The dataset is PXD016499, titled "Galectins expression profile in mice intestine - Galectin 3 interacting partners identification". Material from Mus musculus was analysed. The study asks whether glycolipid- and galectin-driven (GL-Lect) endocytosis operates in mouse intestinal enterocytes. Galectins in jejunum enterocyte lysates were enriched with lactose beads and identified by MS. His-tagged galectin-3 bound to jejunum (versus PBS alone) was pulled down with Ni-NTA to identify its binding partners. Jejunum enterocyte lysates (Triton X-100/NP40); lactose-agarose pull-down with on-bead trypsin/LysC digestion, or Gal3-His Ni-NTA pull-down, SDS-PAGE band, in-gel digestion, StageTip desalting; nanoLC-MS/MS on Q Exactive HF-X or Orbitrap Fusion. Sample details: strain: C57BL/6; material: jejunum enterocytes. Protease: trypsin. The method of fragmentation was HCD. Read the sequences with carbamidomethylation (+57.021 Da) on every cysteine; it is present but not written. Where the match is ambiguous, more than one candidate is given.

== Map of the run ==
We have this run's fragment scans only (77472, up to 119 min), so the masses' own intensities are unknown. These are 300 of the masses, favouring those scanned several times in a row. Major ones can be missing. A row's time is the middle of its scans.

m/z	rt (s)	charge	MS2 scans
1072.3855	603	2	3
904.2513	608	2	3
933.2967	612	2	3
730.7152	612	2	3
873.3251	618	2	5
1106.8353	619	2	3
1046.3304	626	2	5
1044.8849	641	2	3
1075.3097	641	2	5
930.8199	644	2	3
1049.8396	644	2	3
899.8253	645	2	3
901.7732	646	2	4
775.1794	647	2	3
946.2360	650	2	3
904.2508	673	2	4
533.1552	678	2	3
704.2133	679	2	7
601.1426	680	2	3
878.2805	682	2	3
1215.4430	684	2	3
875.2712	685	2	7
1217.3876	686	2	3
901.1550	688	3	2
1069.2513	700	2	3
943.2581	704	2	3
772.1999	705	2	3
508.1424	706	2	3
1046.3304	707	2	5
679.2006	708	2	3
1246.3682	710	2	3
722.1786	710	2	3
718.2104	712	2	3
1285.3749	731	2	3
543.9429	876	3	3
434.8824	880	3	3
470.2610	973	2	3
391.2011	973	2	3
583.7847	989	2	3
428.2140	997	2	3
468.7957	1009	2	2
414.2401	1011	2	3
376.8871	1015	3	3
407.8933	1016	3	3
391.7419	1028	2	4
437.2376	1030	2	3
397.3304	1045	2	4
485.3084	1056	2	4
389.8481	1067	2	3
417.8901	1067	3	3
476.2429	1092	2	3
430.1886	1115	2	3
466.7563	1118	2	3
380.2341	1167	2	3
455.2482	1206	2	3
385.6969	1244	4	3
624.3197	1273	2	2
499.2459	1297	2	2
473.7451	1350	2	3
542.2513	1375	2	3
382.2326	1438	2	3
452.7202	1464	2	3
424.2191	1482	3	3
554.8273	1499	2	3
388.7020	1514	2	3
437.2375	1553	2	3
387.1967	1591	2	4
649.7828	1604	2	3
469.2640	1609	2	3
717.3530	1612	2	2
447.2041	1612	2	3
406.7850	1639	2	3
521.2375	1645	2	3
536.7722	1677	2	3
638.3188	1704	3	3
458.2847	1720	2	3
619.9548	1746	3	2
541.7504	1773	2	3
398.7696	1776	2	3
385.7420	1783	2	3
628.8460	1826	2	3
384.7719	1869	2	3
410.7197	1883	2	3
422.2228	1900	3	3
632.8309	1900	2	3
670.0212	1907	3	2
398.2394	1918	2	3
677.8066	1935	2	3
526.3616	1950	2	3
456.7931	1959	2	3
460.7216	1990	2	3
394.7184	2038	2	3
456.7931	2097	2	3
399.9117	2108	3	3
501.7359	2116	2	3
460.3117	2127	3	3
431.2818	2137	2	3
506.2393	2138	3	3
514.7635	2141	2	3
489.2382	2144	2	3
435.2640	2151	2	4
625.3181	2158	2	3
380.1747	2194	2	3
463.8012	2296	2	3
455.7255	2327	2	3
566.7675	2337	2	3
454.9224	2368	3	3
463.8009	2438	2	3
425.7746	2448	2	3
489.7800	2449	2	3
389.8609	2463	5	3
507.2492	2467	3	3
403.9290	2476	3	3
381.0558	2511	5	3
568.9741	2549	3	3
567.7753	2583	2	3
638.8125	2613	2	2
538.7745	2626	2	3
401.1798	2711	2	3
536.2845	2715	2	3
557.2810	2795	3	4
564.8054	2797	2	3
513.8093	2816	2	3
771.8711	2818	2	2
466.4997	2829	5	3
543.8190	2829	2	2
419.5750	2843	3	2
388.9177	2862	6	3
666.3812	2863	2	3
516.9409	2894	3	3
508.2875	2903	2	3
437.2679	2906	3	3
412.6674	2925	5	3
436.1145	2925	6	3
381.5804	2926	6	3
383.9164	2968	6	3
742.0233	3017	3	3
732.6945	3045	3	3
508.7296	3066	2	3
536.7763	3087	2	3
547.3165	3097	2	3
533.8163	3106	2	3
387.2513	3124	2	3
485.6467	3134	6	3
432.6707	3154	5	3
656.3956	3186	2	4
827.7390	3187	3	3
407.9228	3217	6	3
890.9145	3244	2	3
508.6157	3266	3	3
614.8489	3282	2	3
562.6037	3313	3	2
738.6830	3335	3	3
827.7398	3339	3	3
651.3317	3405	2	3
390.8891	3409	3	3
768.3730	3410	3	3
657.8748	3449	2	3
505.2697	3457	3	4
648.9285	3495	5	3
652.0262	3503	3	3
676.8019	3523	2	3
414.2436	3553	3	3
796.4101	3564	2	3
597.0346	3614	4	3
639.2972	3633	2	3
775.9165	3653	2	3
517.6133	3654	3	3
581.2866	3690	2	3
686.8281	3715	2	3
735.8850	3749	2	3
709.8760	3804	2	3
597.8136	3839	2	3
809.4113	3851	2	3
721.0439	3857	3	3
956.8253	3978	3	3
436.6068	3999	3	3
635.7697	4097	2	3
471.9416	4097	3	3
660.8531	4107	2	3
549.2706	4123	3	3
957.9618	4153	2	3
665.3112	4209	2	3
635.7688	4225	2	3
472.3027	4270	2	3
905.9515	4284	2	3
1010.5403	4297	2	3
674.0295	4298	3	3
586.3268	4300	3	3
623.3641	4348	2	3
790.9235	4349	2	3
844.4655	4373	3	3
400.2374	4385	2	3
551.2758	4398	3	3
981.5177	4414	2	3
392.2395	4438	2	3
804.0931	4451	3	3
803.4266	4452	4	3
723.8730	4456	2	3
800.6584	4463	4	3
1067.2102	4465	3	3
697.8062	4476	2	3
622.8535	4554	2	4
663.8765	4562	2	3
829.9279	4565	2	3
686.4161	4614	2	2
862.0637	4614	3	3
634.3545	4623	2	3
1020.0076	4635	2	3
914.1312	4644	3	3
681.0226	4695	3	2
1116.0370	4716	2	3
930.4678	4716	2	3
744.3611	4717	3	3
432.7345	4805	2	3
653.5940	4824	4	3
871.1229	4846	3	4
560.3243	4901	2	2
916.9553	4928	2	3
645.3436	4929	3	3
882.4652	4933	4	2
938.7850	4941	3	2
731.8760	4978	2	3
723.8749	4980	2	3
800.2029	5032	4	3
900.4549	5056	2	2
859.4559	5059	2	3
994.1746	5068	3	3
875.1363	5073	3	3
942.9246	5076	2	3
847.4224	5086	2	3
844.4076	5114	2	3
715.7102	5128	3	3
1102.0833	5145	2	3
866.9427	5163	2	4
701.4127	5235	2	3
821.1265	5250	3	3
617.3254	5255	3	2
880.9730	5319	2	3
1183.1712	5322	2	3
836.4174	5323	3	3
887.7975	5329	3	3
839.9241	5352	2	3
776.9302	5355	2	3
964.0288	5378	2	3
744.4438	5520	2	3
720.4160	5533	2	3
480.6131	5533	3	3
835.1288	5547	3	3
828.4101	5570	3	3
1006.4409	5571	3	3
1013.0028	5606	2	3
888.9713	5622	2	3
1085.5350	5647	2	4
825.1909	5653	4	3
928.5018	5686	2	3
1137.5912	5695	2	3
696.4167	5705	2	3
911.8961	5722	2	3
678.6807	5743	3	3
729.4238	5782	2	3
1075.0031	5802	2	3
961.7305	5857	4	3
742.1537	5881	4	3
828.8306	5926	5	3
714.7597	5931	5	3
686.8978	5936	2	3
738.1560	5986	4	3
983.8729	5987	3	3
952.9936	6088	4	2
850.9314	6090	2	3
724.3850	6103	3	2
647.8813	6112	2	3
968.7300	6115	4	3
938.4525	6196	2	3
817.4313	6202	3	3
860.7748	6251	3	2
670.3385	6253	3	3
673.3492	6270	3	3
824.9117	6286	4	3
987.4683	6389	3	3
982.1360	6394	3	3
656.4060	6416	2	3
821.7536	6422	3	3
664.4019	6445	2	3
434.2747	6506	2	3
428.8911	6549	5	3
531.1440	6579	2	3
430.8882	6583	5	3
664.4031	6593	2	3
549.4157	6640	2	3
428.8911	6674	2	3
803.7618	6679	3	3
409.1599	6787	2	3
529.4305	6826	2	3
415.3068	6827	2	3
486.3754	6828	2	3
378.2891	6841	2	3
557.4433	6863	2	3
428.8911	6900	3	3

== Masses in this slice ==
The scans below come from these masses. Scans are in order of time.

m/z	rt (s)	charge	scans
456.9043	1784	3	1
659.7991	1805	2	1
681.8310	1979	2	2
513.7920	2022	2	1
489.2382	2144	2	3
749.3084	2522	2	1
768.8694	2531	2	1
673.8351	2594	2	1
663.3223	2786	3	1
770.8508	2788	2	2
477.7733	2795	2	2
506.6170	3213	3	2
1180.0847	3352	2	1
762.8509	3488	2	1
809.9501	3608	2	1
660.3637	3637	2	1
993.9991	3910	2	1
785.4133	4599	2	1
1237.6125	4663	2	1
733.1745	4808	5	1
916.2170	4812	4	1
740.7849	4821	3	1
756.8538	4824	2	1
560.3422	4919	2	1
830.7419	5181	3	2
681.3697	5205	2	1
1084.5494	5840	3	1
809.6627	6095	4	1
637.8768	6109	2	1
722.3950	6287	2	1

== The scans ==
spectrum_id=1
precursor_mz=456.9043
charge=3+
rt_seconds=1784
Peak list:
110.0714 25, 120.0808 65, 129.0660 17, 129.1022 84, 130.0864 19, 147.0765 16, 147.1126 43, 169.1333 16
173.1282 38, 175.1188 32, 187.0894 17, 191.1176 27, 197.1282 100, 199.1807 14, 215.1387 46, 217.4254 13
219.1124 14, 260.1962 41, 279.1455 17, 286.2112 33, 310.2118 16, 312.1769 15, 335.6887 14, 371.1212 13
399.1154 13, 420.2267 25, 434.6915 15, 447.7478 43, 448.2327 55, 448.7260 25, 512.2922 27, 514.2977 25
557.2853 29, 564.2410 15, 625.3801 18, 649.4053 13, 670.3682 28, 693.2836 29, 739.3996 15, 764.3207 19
First choice: unidentified

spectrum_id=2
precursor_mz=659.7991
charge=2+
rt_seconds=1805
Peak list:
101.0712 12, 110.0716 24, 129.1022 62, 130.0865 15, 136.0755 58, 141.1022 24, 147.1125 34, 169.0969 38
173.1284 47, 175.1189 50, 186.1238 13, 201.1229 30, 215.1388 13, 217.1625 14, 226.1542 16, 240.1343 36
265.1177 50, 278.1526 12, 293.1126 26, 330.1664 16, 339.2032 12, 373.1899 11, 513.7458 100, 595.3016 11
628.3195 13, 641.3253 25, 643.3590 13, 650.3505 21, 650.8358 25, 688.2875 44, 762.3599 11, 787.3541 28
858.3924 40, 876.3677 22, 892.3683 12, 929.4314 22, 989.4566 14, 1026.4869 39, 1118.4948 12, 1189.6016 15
First choice: YEPAAVSEH(ox)GDK (70%) or another sequence or form (30%)
Interpreted peaks: {"147.1125": "y1", "688.2875": "y6", "787.3541": "y7", "858.3924": "y8", "929.4314": "y9", "1026.4869": "y10", "513.7458": "y10²⁺", "293.1126": "b2", "129.1022": "y1-H2O", "130.0865": "y1-NH3", "265.1177": "a2", "141.1022": "PA-CO internal", "169.0969": "PA internal", "240.1343": "PAA internal", "339.2032": "PAAV internal", "110.0716": "H immonium", "136.0755": "Y immonium"}

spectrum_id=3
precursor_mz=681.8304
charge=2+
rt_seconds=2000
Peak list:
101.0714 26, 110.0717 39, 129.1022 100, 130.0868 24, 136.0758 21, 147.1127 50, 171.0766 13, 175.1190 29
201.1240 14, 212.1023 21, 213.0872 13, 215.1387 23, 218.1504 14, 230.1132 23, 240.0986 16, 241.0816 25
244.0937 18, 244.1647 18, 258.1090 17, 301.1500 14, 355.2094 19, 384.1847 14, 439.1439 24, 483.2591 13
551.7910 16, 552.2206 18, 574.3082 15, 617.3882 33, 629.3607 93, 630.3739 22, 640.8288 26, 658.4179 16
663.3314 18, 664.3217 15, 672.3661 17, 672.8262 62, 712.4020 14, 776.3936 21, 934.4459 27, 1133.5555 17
First choice: QEESLM(ox)PSQAVK (40%) or another sequence or form (60%)
Interpreted peaks: {"147.1127": "y1", "629.3607": "y6", "776.3936": "y7", "258.1090": "b2", "129.1022": "y1-H2O", "130.0868": "y1-NH3", "712.4020": "y7-CH4SO", "240.0986": "b2-H2O", "241.0816": "b2-NH3", "101.0714": "a1", "230.1132": "a2", "672.8262": "precursor-H2O²⁺", "384.1847": "PSQA internal", "483.2591": "PSQAV internal"}

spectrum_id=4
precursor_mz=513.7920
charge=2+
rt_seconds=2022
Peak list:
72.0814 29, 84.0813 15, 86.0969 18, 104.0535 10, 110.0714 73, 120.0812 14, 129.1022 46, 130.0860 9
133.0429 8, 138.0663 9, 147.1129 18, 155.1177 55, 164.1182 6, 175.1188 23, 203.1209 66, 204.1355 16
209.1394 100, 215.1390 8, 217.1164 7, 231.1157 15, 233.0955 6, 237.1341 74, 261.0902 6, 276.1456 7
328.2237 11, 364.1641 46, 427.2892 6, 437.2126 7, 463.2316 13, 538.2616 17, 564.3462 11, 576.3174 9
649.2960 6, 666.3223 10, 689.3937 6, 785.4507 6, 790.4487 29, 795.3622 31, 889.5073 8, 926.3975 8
First choice: HVTLLVCGK (99%)
Interpreted peaks: {"147.1129": "y1", "204.1355": "y2", "364.1641": "y3", "463.2316": "y4", "576.3174": "y5", "689.3937": "y6", "790.4487": "y7", "889.5073": "y8", "237.1341": "b2", "564.3462": "b5", "129.1022": "y1-H2O", "130.0860": "y1-NH3", "209.1394": "a2", "215.1390": "TL internal", "328.2237": "TLL internal", "427.2892": "VTLL internal", "72.0814": "V immonium", "84.0813": "K-NH3 immonium", "86.0969": "L/I immonium", "110.0714": "H immonium", "133.0429": "C(cam) immonium"}
Probable co-eluting peptide: VMEQTFDR (2+, m/z 513.24): y1 175.1188, b2 231.1157, y3 437.2126, y4 538.2616, y5 666.3223, y6 795.3622, y7 926.3975

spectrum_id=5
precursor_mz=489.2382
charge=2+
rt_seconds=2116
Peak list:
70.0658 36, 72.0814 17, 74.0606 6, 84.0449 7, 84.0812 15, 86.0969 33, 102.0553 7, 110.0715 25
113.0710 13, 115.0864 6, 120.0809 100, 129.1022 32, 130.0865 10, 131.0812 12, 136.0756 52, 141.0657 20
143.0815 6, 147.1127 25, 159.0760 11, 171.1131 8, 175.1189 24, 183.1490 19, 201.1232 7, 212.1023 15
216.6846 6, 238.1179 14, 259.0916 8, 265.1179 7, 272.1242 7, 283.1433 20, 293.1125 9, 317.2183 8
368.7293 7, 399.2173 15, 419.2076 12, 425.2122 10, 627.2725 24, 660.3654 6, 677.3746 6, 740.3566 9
First choice: (+26)-GGPLSDSYR (85%) or another sequence or form (15%)
Interpreted peaks: {"175.1189": "y1", "425.2122": "y3", "627.2725": "y5", "740.3566": "y6", "419.2076": "y7²⁺", "84.0449": "b1", "141.0657": "b2", "238.1179": "b3", "113.0710": "a2", "70.0658": "P immonium", "86.0969": "L/I immonium", "136.0756": "Y immonium"}

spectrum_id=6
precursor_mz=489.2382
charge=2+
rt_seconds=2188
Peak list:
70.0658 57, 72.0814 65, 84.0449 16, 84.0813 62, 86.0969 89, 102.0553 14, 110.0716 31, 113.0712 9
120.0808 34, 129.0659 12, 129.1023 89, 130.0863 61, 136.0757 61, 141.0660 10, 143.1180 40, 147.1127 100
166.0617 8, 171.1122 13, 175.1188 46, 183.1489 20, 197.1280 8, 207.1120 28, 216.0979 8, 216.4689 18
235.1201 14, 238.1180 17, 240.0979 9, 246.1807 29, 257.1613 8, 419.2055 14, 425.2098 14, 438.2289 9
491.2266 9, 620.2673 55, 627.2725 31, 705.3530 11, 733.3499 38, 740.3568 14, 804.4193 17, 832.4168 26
Same precursor as scan 5. Recurring here: that scan's b1, b2, b3, y1, y3, y5, y6 and y7²⁺.
First choice: (+26)-GGPLSDSYR (85%) or another sequence or form (15%)
Interpreted peaks: {"175.1188": "y1", "425.2098": "y3", "627.2725": "y5", "740.3568": "y6", "419.2055": "y7²⁺", "84.0449": "b1", "141.0660": "b2", "238.1180": "b3", "438.2289": "b5", "113.0712": "a2", "70.0658": "P immonium", "86.0969": "L/I immonium", "136.0757": "Y immonium"}

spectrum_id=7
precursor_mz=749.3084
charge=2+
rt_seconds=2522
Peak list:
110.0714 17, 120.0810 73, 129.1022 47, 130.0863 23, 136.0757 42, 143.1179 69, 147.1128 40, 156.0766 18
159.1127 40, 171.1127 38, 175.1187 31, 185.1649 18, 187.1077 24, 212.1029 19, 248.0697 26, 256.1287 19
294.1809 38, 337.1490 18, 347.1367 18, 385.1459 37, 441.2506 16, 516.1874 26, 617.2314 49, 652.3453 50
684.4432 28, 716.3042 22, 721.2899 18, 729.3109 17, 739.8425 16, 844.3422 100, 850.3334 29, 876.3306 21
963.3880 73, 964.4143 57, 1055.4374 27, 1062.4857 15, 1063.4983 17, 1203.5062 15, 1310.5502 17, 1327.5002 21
First choice: AVSGGYSCVTMGGDH (99%)
Interpreted peaks: {"156.0766": "y1", "385.1459": "y4", "516.1874": "y5", "617.2314": "y6", "716.3042": "y7", "876.3306": "y8", "1327.5002": "y13", "171.1127": "b2", "964.4143": "b10-H2O", "143.1179": "a2", "347.1367": "SCV internal", "110.0714": "H immonium", "136.0757": "Y immonium"}

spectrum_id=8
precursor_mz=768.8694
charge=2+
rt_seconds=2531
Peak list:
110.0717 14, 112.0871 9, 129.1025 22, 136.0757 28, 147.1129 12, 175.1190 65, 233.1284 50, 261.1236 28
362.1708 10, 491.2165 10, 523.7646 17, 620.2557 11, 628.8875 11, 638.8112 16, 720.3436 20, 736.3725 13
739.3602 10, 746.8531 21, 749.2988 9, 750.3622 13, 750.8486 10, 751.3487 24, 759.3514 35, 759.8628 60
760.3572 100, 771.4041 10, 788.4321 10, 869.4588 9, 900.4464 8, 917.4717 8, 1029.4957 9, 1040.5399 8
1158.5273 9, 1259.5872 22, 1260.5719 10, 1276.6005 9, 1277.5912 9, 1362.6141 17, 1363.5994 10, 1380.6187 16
First choice: PYTEEEEQLSRR (99%)
Interpreted peaks: {"175.1190": "y1", "788.4321": "y6", "917.4717": "y7", "523.7646": "y8²⁺", "1276.6005": "y10", "638.8112": "y10²⁺", "720.3436": "y11²⁺", "261.1236": "b2", "362.1708": "b3", "491.2165": "b4", "620.2557": "b5", "749.2988": "b6", "1362.6141": "b11", "771.4041": "y6-NH3", "900.4464": "y7-NH3", "1029.4957": "y8-NH3", "1158.5273": "y9-NH3", "1259.5872": "y10-NH3", "233.1284": "a2", "759.8628": "precursor-H2O²⁺", "760.3572": "precursor-NH3²⁺", "112.0871": "R-NH3 immonium", "136.0757": "Y immonium"}

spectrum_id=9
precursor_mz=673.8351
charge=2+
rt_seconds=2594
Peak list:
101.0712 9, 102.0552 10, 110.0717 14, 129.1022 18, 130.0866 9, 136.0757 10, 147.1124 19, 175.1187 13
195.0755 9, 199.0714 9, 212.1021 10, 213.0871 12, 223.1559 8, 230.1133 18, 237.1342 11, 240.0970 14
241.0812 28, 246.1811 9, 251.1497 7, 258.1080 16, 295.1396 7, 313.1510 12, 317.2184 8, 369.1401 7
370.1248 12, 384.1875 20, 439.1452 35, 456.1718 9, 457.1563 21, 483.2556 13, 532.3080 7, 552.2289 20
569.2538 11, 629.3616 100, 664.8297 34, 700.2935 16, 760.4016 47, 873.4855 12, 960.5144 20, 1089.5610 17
First choice: QEESLMPSQAVK (99%)
Interpreted peaks: {"147.1124": "y1", "246.1811": "y2", "317.2184": "y3", "532.3080": "y5", "629.3616": "y6", "760.4016": "y7", "873.4855": "y8", "960.5144": "y9", "1089.5610": "y10", "258.1080": "b2", "129.1022": "y1-H2O", "130.0866": "y1-NH3", "240.0970": "b2-H2O", "241.0812": "b2-NH3", "369.1401": "b3-H2O", "370.1248": "b3-NH3", "456.1718": "b4-H2O", "457.1563": "b4-NH3", "569.2538": "b5-H2O", "700.2935": "b6-H2O", "101.0712": "a1", "230.1133": "a2", "664.8297": "precursor-H2O²⁺", "295.1396": "PSQ-H2O internal", "313.1510": "PSQ internal", "384.1875": "PSQA internal", "483.2556": "PSQAV internal", "102.0552": "E immonium"}

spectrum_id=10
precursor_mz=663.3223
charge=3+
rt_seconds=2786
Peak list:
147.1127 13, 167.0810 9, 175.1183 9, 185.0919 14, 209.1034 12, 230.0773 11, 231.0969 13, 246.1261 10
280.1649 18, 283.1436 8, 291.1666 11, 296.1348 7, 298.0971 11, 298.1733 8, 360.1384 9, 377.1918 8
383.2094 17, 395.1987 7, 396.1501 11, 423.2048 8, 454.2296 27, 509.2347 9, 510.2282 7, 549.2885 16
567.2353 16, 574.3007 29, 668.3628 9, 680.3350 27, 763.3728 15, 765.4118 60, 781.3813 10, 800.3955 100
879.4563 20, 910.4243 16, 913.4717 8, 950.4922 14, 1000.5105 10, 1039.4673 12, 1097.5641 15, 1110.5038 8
First choice: unidentified

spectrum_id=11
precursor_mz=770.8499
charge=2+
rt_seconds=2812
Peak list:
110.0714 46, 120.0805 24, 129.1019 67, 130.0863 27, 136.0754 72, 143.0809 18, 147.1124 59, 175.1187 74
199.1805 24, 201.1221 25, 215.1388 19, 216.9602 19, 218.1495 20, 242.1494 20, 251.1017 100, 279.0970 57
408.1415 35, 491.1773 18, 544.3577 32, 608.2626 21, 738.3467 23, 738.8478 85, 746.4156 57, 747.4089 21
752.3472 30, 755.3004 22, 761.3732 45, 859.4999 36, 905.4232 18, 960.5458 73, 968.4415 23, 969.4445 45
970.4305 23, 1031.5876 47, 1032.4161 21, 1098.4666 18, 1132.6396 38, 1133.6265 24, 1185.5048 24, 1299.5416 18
First choice: AAVNSETLM(ox)CCLR (99%)
Interpreted peaks: {"175.1187": "y1", "608.2626": "y4", "755.3004": "y5", "1098.4666": "y8", "1185.5048": "y9", "1299.5416": "y10", "143.0809": "b2", "242.1494": "b3", "738.8478": "precursor-CH4SO²⁺"}

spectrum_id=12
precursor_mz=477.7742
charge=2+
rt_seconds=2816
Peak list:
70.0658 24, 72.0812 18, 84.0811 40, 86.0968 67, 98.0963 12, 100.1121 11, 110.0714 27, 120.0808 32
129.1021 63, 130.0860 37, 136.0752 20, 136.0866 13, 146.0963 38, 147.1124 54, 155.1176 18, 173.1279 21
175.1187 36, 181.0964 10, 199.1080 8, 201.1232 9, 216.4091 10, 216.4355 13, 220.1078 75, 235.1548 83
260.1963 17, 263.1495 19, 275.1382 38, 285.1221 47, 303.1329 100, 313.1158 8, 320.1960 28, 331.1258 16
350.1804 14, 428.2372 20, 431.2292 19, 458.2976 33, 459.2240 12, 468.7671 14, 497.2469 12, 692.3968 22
First choice: (+26)-VHSFPTLK (65%) or another sequence or form (35%)
Interpreted peaks: {"147.1124": "y1", "260.1963": "y2", "458.2976": "y4", "692.3968": "y6", "263.1495": "b2", "350.1804": "b3", "497.2469": "b4", "129.1021": "y1-H2O", "130.0860": "y1-NH3", "98.0963": "a1", "235.1548": "a2", "468.7671": "precursor-H2O²⁺", "181.0964": "PT-H2O internal", "199.1080": "PT internal", "70.0658": "P immonium", "72.0812": "V immonium", "84.0811": "K-NH3 immonium", "86.0968": "L/I immonium", "110.0714": "H immonium", "120.0808": "F immonium"}

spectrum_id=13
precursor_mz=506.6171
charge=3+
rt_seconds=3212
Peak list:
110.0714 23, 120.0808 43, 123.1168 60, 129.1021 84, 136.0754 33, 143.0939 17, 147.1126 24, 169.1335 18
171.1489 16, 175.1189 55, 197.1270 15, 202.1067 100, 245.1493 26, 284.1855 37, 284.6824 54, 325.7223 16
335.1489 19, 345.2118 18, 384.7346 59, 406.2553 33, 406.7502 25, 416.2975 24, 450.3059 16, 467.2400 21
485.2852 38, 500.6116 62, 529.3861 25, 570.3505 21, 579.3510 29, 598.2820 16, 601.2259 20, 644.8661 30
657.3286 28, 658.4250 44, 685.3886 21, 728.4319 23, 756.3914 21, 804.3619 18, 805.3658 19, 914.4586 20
First choice: QTMEELKELLKR (99%)
Interpreted peaks: {"175.1189": "y1", "416.2975": "y3", "529.3861": "y4", "658.4250": "y5", "450.3059": "y7²⁺", "579.3510": "y9²⁺", "644.8661": "y10²⁺", "570.3505": "y9-H2O²⁺", "601.2259": "b5-H2O", "500.6116": "precursor-H2O³⁺"}

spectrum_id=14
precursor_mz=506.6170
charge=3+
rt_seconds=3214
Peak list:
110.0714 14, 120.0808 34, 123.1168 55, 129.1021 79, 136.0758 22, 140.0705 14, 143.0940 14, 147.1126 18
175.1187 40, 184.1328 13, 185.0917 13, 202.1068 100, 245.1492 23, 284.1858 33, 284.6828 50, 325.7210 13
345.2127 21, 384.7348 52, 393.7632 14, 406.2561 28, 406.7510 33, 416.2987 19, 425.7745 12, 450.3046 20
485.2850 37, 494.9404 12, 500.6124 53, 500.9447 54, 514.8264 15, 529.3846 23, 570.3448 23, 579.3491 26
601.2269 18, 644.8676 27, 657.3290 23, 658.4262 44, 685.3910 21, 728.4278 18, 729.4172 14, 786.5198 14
Same precursor as scan 13 and at about the same time. Shared peaks include scan 13's y1, y3, y4, y5, y7²⁺, y9²⁺ and y10²⁺.
First choice: QTMEELKELLKR (99%)
Interpreted peaks: {"175.1187": "y1", "416.2987": "y3", "529.3846": "y4", "658.4262": "y5", "786.5198": "y6", "393.7632": "y6²⁺", "450.3046": "y7²⁺", "514.8264": "y8²⁺", "579.3491": "y9²⁺", "644.8676": "y10²⁺", "570.3448": "y9-H2O²⁺", "601.2269": "b5-H2O", "500.6124": "precursor-H2O³⁺", "500.9447": "precursor-NH3³⁺"}

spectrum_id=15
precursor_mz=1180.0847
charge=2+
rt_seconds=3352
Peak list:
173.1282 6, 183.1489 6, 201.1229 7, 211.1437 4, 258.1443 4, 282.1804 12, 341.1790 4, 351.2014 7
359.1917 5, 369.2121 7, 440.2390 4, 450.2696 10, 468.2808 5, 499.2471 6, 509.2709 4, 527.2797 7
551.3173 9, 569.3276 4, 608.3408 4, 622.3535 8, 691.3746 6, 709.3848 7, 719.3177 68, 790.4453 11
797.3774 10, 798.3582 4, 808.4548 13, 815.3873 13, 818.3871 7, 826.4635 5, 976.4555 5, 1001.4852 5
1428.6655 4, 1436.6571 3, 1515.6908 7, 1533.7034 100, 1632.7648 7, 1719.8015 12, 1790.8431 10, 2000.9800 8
First choice: TVGTPIASVPGSTNTGTVPGSEKDS (90%)
Interpreted peaks: {"719.3177": "y7", "818.3871": "y8", "976.4555": "y10", "1436.6571": "y15", "1533.7034": "y16", "1632.7648": "y17", "1719.8015": "y18", "1790.8431": "y19", "2000.9800": "y21", "201.1229": "b2", "258.1443": "b3", "359.1917": "b4", "569.3276": "b6", "826.4635": "b9", "1515.6908": "y16-H2O", "341.1790": "b4-H2O", "551.3173": "b6-H2O", "622.3535": "b7-H2O", "709.3848": "b8-H2O", "808.4548": "b9-H2O", "173.1282": "a2", "183.1489": "PI-CO internal", "211.1437": "PI internal", "282.1804": "PIA internal", "369.2121": "GTPI internal", "468.2808": "PIASV internal", "499.2471": "PGSEK internal"}

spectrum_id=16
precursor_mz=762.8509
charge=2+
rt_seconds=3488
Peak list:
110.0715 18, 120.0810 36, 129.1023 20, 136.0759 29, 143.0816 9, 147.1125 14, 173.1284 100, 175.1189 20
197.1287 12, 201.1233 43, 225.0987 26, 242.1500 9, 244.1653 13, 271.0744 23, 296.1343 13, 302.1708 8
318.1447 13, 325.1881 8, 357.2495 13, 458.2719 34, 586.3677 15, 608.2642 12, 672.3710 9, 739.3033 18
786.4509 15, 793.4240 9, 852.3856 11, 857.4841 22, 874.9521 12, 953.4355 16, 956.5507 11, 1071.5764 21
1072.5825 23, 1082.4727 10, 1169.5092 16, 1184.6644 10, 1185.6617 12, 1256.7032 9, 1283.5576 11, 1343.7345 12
Against scan 11, the neutral mass is about 16.00 Da lighter. The peaks in common include scan 11's b2, b3, y1 and y4. Shifted by that mass: scan 11's y5 to 739.3033, y8 to 1082.4727, y9 to 1169.5092, y10 to 1283.5576.
First choice: AAVNSETLMCCLR (99%)
Interpreted peaks: {"175.1189": "y1", "608.2642": "y4", "739.3033": "y5", "852.3856": "y6", "953.4355": "y7", "1082.4727": "y8", "1169.5092": "y9", "1283.5576": "y10", "143.0816": "b2", "242.1500": "b3"}

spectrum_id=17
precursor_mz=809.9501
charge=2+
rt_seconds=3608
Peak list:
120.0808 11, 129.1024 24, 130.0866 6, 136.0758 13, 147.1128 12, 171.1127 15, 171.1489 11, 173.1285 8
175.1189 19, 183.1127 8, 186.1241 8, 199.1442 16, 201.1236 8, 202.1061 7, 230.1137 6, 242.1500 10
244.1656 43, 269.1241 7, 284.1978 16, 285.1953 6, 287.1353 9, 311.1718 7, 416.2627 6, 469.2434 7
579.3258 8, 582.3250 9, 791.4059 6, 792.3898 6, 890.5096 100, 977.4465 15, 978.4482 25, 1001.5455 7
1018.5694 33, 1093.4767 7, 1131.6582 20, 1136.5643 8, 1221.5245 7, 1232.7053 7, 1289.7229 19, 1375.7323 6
First choice: VTQGTLQPTLYQIR selected as M+1 (90%)
Interpreted peaks: {"175.1189": "y1", "416.2627": "y3", "579.3258": "y4", "890.5096": "y7", "1018.5694": "y8", "1131.6582": "y9", "1232.7053": "y10", "1289.7229": "y11", "201.1236": "b2", "1001.5455": "y8-NH3", "183.1127": "b2-H2O", "311.1718": "b3-H2O", "469.2434": "b5-H2O", "582.3250": "b6-H2O", "173.1285": "a2", "230.1137": "TQ internal", "242.1500": "LQ internal", "269.1241": "TQG-H2O internal", "287.1353": "TQG internal", "136.0758": "Y immonium"}

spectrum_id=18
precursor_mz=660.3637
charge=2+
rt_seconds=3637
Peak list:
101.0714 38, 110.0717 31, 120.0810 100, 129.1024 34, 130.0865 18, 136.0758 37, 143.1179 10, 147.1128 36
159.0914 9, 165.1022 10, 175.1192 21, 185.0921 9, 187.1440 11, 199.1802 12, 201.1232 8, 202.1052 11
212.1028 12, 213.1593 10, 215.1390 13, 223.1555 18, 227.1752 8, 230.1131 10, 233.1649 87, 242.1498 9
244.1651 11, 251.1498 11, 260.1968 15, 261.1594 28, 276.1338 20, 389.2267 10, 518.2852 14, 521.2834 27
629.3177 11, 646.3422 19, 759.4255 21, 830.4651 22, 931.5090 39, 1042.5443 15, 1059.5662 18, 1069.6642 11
First choice: LFQTALQEEIK (99%)
Interpreted peaks: {"147.1128": "y1", "260.1968": "y2", "518.2852": "y4", "646.3422": "y5", "759.4255": "y6", "830.4651": "y7", "931.5090": "y8", "1059.5662": "y9", "261.1594": "b2", "129.1024": "y1-H2O", "130.0865": "y1-NH3", "629.3177": "y5-NH3", "1042.5443": "y9-NH3", "521.2834": "y9-H2O²⁺", "233.1649": "a2", "212.1028": "QT-H2O internal", "230.1131": "QT internal", "242.1498": "LQ internal", "276.1338": "FQ internal", "101.0714": "Q immonium", "120.0810": "F immonium"}

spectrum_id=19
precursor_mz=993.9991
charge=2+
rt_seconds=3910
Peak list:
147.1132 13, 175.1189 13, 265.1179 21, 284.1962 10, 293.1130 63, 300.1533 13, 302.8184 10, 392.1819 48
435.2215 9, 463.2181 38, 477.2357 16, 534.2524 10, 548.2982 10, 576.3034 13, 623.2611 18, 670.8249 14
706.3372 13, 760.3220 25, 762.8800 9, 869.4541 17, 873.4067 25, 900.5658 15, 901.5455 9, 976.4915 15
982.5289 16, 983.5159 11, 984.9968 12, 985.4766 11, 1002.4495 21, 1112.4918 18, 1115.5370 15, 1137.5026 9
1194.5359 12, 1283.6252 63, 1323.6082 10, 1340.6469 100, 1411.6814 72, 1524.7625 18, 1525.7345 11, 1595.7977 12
First choice: YEVALAGPALELHNCMAK (90%)
Interpreted peaks: {"147.1132": "y1", "623.2611": "y5", "760.3220": "y6", "873.4067": "y7", "1002.4495": "y8", "1115.5370": "y9", "1283.6252": "y11", "1340.6469": "y12", "670.8249": "y12²⁺", "1411.6814": "y13", "706.3372": "y13²⁺", "1524.7625": "y14", "762.8800": "y14²⁺", "1595.7977": "y15", "293.1130": "b2", "392.1819": "b3", "463.2181": "b4", "576.3034": "b5", "1323.6082": "y12-NH3", "265.1179": "a2", "435.2215": "a4", "984.9968": "precursor-H2O²⁺", "985.4766": "precursor-NH3²⁺", "284.1962": "VAL internal", "300.1533": "EVA internal"}

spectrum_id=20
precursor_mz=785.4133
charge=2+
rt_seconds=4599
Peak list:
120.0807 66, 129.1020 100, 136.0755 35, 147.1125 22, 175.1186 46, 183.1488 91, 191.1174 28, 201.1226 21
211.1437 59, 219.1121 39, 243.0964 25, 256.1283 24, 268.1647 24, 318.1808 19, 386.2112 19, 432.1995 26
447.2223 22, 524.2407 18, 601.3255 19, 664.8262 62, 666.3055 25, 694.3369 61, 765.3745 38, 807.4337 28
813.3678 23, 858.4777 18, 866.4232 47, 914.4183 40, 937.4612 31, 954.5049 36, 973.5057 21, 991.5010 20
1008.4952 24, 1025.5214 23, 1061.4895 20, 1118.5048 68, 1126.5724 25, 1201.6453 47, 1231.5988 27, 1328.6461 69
First choice: KLPLGFTFSFPCR (99%)
Interpreted peaks: {"175.1186": "y1", "432.1995": "y3", "666.3055": "y5", "813.3678": "y6", "914.4183": "y7", "1061.4895": "y8", "1118.5048": "y9", "1231.5988": "y10", "1328.6461": "y11", "664.8262": "y11²⁺", "268.1647": "PLG internal", "120.0807": "F immonium"}
Probable co-eluting peptide: AFVEVNEEGTEAAAATAGMMTVR (3+, m/z 785.70): b2 219.1121, b3 318.1808, b4 447.2223, y6 694.3369, y7 765.3745, y8 866.4232, y9 937.4612, y10 1008.4952

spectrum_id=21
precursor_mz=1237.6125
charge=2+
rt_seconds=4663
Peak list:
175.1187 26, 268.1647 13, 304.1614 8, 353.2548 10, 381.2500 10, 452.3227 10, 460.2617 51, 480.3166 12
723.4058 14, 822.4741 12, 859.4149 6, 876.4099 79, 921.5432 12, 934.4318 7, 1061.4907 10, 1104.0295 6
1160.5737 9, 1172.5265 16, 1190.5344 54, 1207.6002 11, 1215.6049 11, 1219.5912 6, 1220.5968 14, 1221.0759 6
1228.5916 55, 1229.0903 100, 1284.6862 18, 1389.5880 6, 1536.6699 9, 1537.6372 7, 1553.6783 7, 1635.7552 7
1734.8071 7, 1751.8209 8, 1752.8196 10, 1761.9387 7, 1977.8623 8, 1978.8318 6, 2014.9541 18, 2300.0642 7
First choice: GPLLVQDVVFTDEMAHFDRER (99%)
Interpreted peaks: {"175.1187": "y1", "304.1614": "y2", "460.2617": "y3", "859.4149": "y6", "1061.4907": "y8", "1190.5344": "y9", "1553.6783": "y12", "1751.8209": "y14", "876.4099": "y14²⁺", "1104.0295": "y18²⁺", "1160.5737": "y19²⁺", "268.1647": "b3", "381.2500": "b4", "480.3166": "b5", "723.4058": "b7", "822.4741": "b8", "921.5432": "b9", "1284.6862": "b12", "2014.9541": "b18", "1172.5265": "y9-H2O", "1389.5880": "y11-NH3", "1977.8623": "y16-NH3", "353.2548": "a4", "452.3227": "a5", "1228.5916": "precursor-H2O²⁺", "1229.0903": "precursor-NH3²⁺", "1752.8196": "y14 isotope"}

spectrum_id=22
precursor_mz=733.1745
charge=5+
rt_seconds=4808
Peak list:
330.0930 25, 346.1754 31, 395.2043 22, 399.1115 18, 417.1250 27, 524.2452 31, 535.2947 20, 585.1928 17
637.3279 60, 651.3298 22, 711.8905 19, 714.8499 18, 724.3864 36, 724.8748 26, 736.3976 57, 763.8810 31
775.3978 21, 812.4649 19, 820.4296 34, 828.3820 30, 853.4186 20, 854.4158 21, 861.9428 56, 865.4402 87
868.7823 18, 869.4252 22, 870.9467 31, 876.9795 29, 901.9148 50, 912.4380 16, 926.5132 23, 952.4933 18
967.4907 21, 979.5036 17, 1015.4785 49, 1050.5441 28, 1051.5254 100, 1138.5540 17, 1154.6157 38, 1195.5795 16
First choice: LGQHVPTLHPTSEELTIAGMTFTTFDLGGHVQAR (90%)
Interpreted peaks: {"724.3864": "y7", "952.4933": "y9", "651.3298": "y12²⁺", "724.8748": "y13²⁺", "775.3978": "y14²⁺", "869.4252": "y16²⁺", "535.2947": "b5", "763.8810": "b14²⁺", "820.4296": "b15²⁺", "870.9467": "b16²⁺", "861.9428": "b16-H2O²⁺"}

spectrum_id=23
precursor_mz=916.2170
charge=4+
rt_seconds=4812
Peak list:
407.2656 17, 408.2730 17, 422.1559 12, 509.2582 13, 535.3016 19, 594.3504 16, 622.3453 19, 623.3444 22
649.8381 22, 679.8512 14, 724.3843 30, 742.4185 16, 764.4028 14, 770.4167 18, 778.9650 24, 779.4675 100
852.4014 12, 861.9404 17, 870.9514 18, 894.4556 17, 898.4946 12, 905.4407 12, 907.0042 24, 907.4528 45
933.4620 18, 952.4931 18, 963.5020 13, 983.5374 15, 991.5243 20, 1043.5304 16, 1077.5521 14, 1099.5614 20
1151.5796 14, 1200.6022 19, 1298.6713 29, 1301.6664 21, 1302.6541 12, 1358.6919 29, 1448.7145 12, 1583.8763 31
The same neutral mass as scan 22, at another charge and at about the same time. Shared peaks include that scan's b5, b16²⁺, y7 and y9.
First choice: LGQHVPTLHPTSEELTIAGMTFTTFDLGGHVQAR (90%)
Interpreted peaks: {"724.3843": "y7", "952.4931": "y9", "1099.5614": "y10", "1200.6022": "y11", "1301.6664": "y12", "1448.7145": "y13", "535.3016": "b5", "983.5374": "b9", "870.9514": "b16²⁺", "991.5243": "b19²⁺", "861.9404": "b16-H2O²⁺"}

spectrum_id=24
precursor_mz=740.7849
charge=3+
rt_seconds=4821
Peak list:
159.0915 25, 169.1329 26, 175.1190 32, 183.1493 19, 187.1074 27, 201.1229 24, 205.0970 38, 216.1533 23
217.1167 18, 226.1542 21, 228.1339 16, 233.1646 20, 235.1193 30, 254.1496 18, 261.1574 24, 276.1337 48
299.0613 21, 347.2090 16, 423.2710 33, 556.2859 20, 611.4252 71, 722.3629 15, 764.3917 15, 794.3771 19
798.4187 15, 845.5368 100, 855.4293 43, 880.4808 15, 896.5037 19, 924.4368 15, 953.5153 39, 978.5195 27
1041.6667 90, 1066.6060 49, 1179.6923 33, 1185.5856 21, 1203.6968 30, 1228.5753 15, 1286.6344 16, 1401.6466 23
First choice: FLQHGTLVGLLPVPHPILIR (90%)
Interpreted peaks: {"175.1190": "y1", "611.4252": "y5", "845.5368": "y7", "423.2710": "y7²⁺", "1041.6667": "y9", "261.1574": "b2", "896.5037": "b8", "953.5153": "b9", "1066.6060": "b10", "1179.6923": "b11", "233.1646": "a2", "235.1193": "PH internal"}
Probable co-eluting peptide: FGAVFLWDTGSSVGEITGHNK (3+, m/z 741.37): b2 205.0970, b3 276.1337, y5 556.2859, y8 855.4293, y12 1185.5856, y13 1286.6344

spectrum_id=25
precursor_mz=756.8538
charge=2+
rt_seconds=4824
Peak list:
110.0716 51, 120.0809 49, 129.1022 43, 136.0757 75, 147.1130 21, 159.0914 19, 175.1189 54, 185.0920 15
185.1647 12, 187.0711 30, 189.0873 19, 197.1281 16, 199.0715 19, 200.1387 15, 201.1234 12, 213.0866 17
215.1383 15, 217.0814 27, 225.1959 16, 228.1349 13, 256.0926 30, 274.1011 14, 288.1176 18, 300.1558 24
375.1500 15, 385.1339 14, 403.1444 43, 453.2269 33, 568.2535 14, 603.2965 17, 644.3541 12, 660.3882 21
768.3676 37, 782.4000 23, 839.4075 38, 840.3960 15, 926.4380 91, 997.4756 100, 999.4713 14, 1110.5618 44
First choice: DTGELASASLDFMR (99%)
Interpreted peaks: {"175.1189": "y1", "453.2269": "y3", "568.2535": "y4", "768.3676": "y6", "839.4075": "y7", "926.4380": "y8", "997.4756": "y9", "1110.5618": "y10", "217.0814": "b2", "274.1011": "b3", "403.1444": "b4", "199.0715": "b2-H2O", "256.0926": "b3-H2O", "385.1339": "b4-H2O", "189.0873": "a2", "375.1500": "a4", "187.0711": "GE internal", "201.1234": "SL internal", "288.1176": "TGE internal", "300.1558": "GEL internal", "120.0809": "F immonium"}

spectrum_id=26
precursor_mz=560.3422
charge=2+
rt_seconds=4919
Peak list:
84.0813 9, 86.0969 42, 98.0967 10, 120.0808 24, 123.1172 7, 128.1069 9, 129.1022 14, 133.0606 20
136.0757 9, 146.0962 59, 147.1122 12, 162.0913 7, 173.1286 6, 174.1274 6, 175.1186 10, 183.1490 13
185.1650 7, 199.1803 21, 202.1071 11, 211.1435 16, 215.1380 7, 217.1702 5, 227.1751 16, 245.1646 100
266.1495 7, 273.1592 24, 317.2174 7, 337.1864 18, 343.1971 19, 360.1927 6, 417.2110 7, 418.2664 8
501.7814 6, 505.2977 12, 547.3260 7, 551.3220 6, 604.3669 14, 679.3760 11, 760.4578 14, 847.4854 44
First choice: LILTPPAAPLN (90%)
Interpreted peaks: {"133.0606": "y1", "343.1971": "y3", "679.3760": "y7", "227.1751": "b2", "199.1803": "a2", "86.0969": "L/I immonium"}

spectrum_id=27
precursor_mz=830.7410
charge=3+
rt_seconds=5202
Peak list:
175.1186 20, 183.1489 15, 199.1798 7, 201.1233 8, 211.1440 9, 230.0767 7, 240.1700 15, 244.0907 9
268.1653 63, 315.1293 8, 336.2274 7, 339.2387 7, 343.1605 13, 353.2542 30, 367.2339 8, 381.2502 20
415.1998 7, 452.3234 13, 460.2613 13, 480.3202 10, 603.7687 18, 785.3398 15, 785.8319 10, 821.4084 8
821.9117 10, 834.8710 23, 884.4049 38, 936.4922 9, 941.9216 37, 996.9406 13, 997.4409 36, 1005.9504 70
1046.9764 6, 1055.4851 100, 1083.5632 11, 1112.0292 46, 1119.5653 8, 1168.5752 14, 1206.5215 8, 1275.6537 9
Against scan 21, this peptide measures about 15.99 Da heavier. Recurring here: scan 21's b3, b4, b5, y1 and y3. Moved by the same mass, divided by the ion's charge: scan 21's y9 to 1206.5215, y14²⁺ to 884.4049, y18²⁺ to 1112.0292, y19²⁺ to 1168.5752.
First choice: GPLLVQDVVFTDEM(ox)AHFDRER (99%)
Interpreted peaks: {"175.1186": "y1", "460.2613": "y3", "1206.5215": "y9", "603.7687": "y9²⁺", "785.3398": "y12²⁺", "834.8710": "y13²⁺", "884.4049": "y14²⁺", "941.9216": "y15²⁺", "1005.9504": "y16²⁺", "1055.4851": "y17²⁺", "1112.0292": "y18²⁺", "1168.5752": "y19²⁺", "268.1653": "b3", "381.2502": "b4", "480.3202": "b5", "996.9406": "y16-H2O²⁺", "997.4409": "y16-NH3²⁺", "1046.9764": "y17-NH3²⁺", "240.1700": "a3", "353.2542": "a4", "452.3234": "a5", "183.1489": "PL-CO internal", "211.1440": "PL internal", "244.0907": "QD internal", "343.1605": "VQD internal"}

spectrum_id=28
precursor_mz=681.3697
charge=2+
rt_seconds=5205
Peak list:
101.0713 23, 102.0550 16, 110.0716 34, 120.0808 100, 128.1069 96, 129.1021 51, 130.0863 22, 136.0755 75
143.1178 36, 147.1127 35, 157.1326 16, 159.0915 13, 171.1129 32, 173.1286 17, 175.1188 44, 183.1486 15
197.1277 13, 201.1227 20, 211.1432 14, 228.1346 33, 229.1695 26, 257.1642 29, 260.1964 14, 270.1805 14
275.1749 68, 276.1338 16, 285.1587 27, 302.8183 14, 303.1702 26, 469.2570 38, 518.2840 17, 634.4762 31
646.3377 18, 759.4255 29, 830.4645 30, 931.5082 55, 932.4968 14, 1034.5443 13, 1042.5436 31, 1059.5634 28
Relative to scan 18, the neutral mass is about 42.01 Da heavier. Shared peaks include scan 18's y1, y2, y4, y5, y6, y7, y8 and y9. Moved by the same mass: that scan's b2 to 303.1702.
First choice: (ac)-LFQTALQEEIK (75%) or another sequence or form (25%)
Interpreted peaks: {"147.1127": "y1", "260.1964": "y2", "518.2840": "y4", "646.3377": "y5", "759.4255": "y6", "830.4645": "y7", "931.5082": "y8", "1059.5634": "y9", "303.1702": "b2", "129.1021": "y1-H2O", "130.0863": "y1-NH3", "1042.5436": "y9-NH3", "285.1587": "b2-H2O", "128.1069": "a1", "275.1749": "a2", "276.1338": "FQ internal", "101.0713": "Q immonium", "102.0550": "E immonium", "120.0808": "F immonium"}

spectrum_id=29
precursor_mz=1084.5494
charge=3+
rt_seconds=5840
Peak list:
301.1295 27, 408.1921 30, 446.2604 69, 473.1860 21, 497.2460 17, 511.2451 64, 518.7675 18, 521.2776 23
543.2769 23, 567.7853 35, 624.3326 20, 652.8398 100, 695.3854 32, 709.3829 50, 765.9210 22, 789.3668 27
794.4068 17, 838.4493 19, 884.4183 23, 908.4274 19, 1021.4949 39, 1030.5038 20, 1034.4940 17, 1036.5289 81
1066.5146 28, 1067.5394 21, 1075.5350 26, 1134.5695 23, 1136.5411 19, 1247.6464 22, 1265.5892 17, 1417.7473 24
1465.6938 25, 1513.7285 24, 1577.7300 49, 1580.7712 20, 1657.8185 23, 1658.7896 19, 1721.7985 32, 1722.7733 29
First choice: HYLDQLNHILGILGSPSQEDLNCIINM(ox)K (99%)
Interpreted peaks: {"408.1921": "y3", "521.2776": "y4", "908.4274": "y7", "1136.5411": "y9", "1265.5892": "y10", "1577.7300": "y13", "789.3668": "y13²⁺", "1721.7985": "y15", "301.1295": "b2", "884.4183": "b7", "1021.4949": "b8", "511.2451": "b8²⁺", "1134.5695": "b9", "567.7853": "b9²⁺", "1247.6464": "b10", "624.3326": "b10²⁺", "652.8398": "b11²⁺", "1417.7473": "b12", "709.3829": "b12²⁺", "765.9210": "b13²⁺", "1513.7285": "y13-CH4SO"}

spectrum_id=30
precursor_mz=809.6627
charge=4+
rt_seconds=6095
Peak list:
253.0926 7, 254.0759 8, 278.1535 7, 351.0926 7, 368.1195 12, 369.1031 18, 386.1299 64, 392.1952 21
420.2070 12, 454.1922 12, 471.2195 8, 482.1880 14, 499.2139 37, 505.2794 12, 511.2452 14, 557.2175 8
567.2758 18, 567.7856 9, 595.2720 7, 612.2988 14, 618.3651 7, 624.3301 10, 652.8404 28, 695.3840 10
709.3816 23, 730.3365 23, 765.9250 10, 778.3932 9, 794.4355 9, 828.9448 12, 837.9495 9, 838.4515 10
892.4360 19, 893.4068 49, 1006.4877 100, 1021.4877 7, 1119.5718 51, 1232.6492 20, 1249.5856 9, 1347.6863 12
Against scan 29, the neutral mass is about 16.00 Da lighter. Shared peaks include scan 29's b8, b8²⁺, b9²⁺, b10²⁺, b11²⁺, b12²⁺ and b13²⁺. Moved by the same mass: scan 29's y3 to 392.1952, y4 to 505.2794, y7 to 892.4360, y10 to 1249.5856.
First choice: HYLDQLNHILGILGSPSQEDLNCIINMK (99%)
Interpreted peaks: {"278.1535": "y2", "392.1952": "y3", "505.2794": "y4", "618.3651": "y5", "778.3932": "y6", "892.4360": "y7", "1249.5856": "y10", "1021.4877": "b8", "511.2452": "b8²⁺", "567.7856": "b9²⁺", "624.3301": "b10²⁺", "652.8404": "b11²⁺", "709.3816": "b12²⁺", "765.9250": "b13²⁺", "794.4355": "b14²⁺", "837.9495": "b15²⁺", "828.9448": "b15-H2O²⁺", "471.2195": "DQLN internal", "557.2175": "PSQED internal", "838.4515": "b15²⁺ isotope"}

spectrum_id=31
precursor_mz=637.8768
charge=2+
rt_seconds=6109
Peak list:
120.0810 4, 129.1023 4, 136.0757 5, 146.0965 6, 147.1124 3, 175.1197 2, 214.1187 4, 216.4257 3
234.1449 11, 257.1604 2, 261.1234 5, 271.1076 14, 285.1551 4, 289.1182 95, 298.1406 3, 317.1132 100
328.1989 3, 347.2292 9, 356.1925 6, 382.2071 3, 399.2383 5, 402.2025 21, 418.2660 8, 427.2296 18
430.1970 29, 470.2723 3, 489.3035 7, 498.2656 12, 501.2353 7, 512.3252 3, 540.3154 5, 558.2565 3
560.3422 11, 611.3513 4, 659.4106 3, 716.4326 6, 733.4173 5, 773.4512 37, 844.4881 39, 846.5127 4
First choice: unidentified

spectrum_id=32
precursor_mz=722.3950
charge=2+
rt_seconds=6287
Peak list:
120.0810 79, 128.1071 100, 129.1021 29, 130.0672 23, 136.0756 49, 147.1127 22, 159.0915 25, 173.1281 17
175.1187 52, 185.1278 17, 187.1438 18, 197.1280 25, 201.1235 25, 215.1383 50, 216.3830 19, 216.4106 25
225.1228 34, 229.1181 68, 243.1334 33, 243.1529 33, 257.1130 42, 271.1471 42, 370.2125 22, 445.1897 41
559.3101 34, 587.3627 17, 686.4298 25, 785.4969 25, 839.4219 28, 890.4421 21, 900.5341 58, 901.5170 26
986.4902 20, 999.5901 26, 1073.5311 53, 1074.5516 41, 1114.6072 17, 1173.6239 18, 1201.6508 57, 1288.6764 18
First choice: not identified

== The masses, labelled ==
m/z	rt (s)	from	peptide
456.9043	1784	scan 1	unknown
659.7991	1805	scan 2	YEPAAVSEH(ox)GDK (uncertain)
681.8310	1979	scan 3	QEESLM(ox)PSQAVK (only a guess)
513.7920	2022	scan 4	HVTLLVCGK
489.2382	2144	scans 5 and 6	(+26)-GGPLSDSYR
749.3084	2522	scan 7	AVSGGYSCVTMGGDH
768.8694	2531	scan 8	PYTEEEEQLSRR
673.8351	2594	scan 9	QEESLMPSQAVK
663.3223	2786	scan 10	unknown
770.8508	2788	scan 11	AAVNSETLM(ox)CCLR
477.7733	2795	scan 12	(+26)-VHSFPTLK (uncertain)
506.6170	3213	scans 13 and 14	QTMEELKELLKR
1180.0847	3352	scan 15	TVGTPIASVPGSTNTGTVPGSEKDS
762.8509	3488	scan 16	AAVNSETLMCCLR
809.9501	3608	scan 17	VTQGTLQPTLYQIR selected as M+1
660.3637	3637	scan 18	LFQTALQEEIK
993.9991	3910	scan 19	YEVALAGPALELHNCMAK
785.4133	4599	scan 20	KLPLGFTFSFPCR
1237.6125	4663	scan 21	GPLLVQDVVFTDEMAHFDRER
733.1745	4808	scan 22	LGQHVPTLHPTSEELTIAGMTFTTFDLGGHVQAR
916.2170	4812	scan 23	LGQHVPTLHPTSEELTIAGMTFTTFDLGGHVQAR
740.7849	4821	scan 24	FLQHGTLVGLLPVPHPILIR
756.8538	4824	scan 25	DTGELASASLDFMR
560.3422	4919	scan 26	LILTPPAAPLN
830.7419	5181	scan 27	GPLLVQDVVFTDEM(ox)AHFDRER
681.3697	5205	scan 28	(ac)-LFQTALQEEIK (uncertain)
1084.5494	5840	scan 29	HYLDQLNHILGILGSPSQEDLNCIINM(ox)K
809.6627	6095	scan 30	HYLDQLNHILGILGSPSQEDLNCIINMK
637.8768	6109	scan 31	unknown
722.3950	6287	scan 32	unknown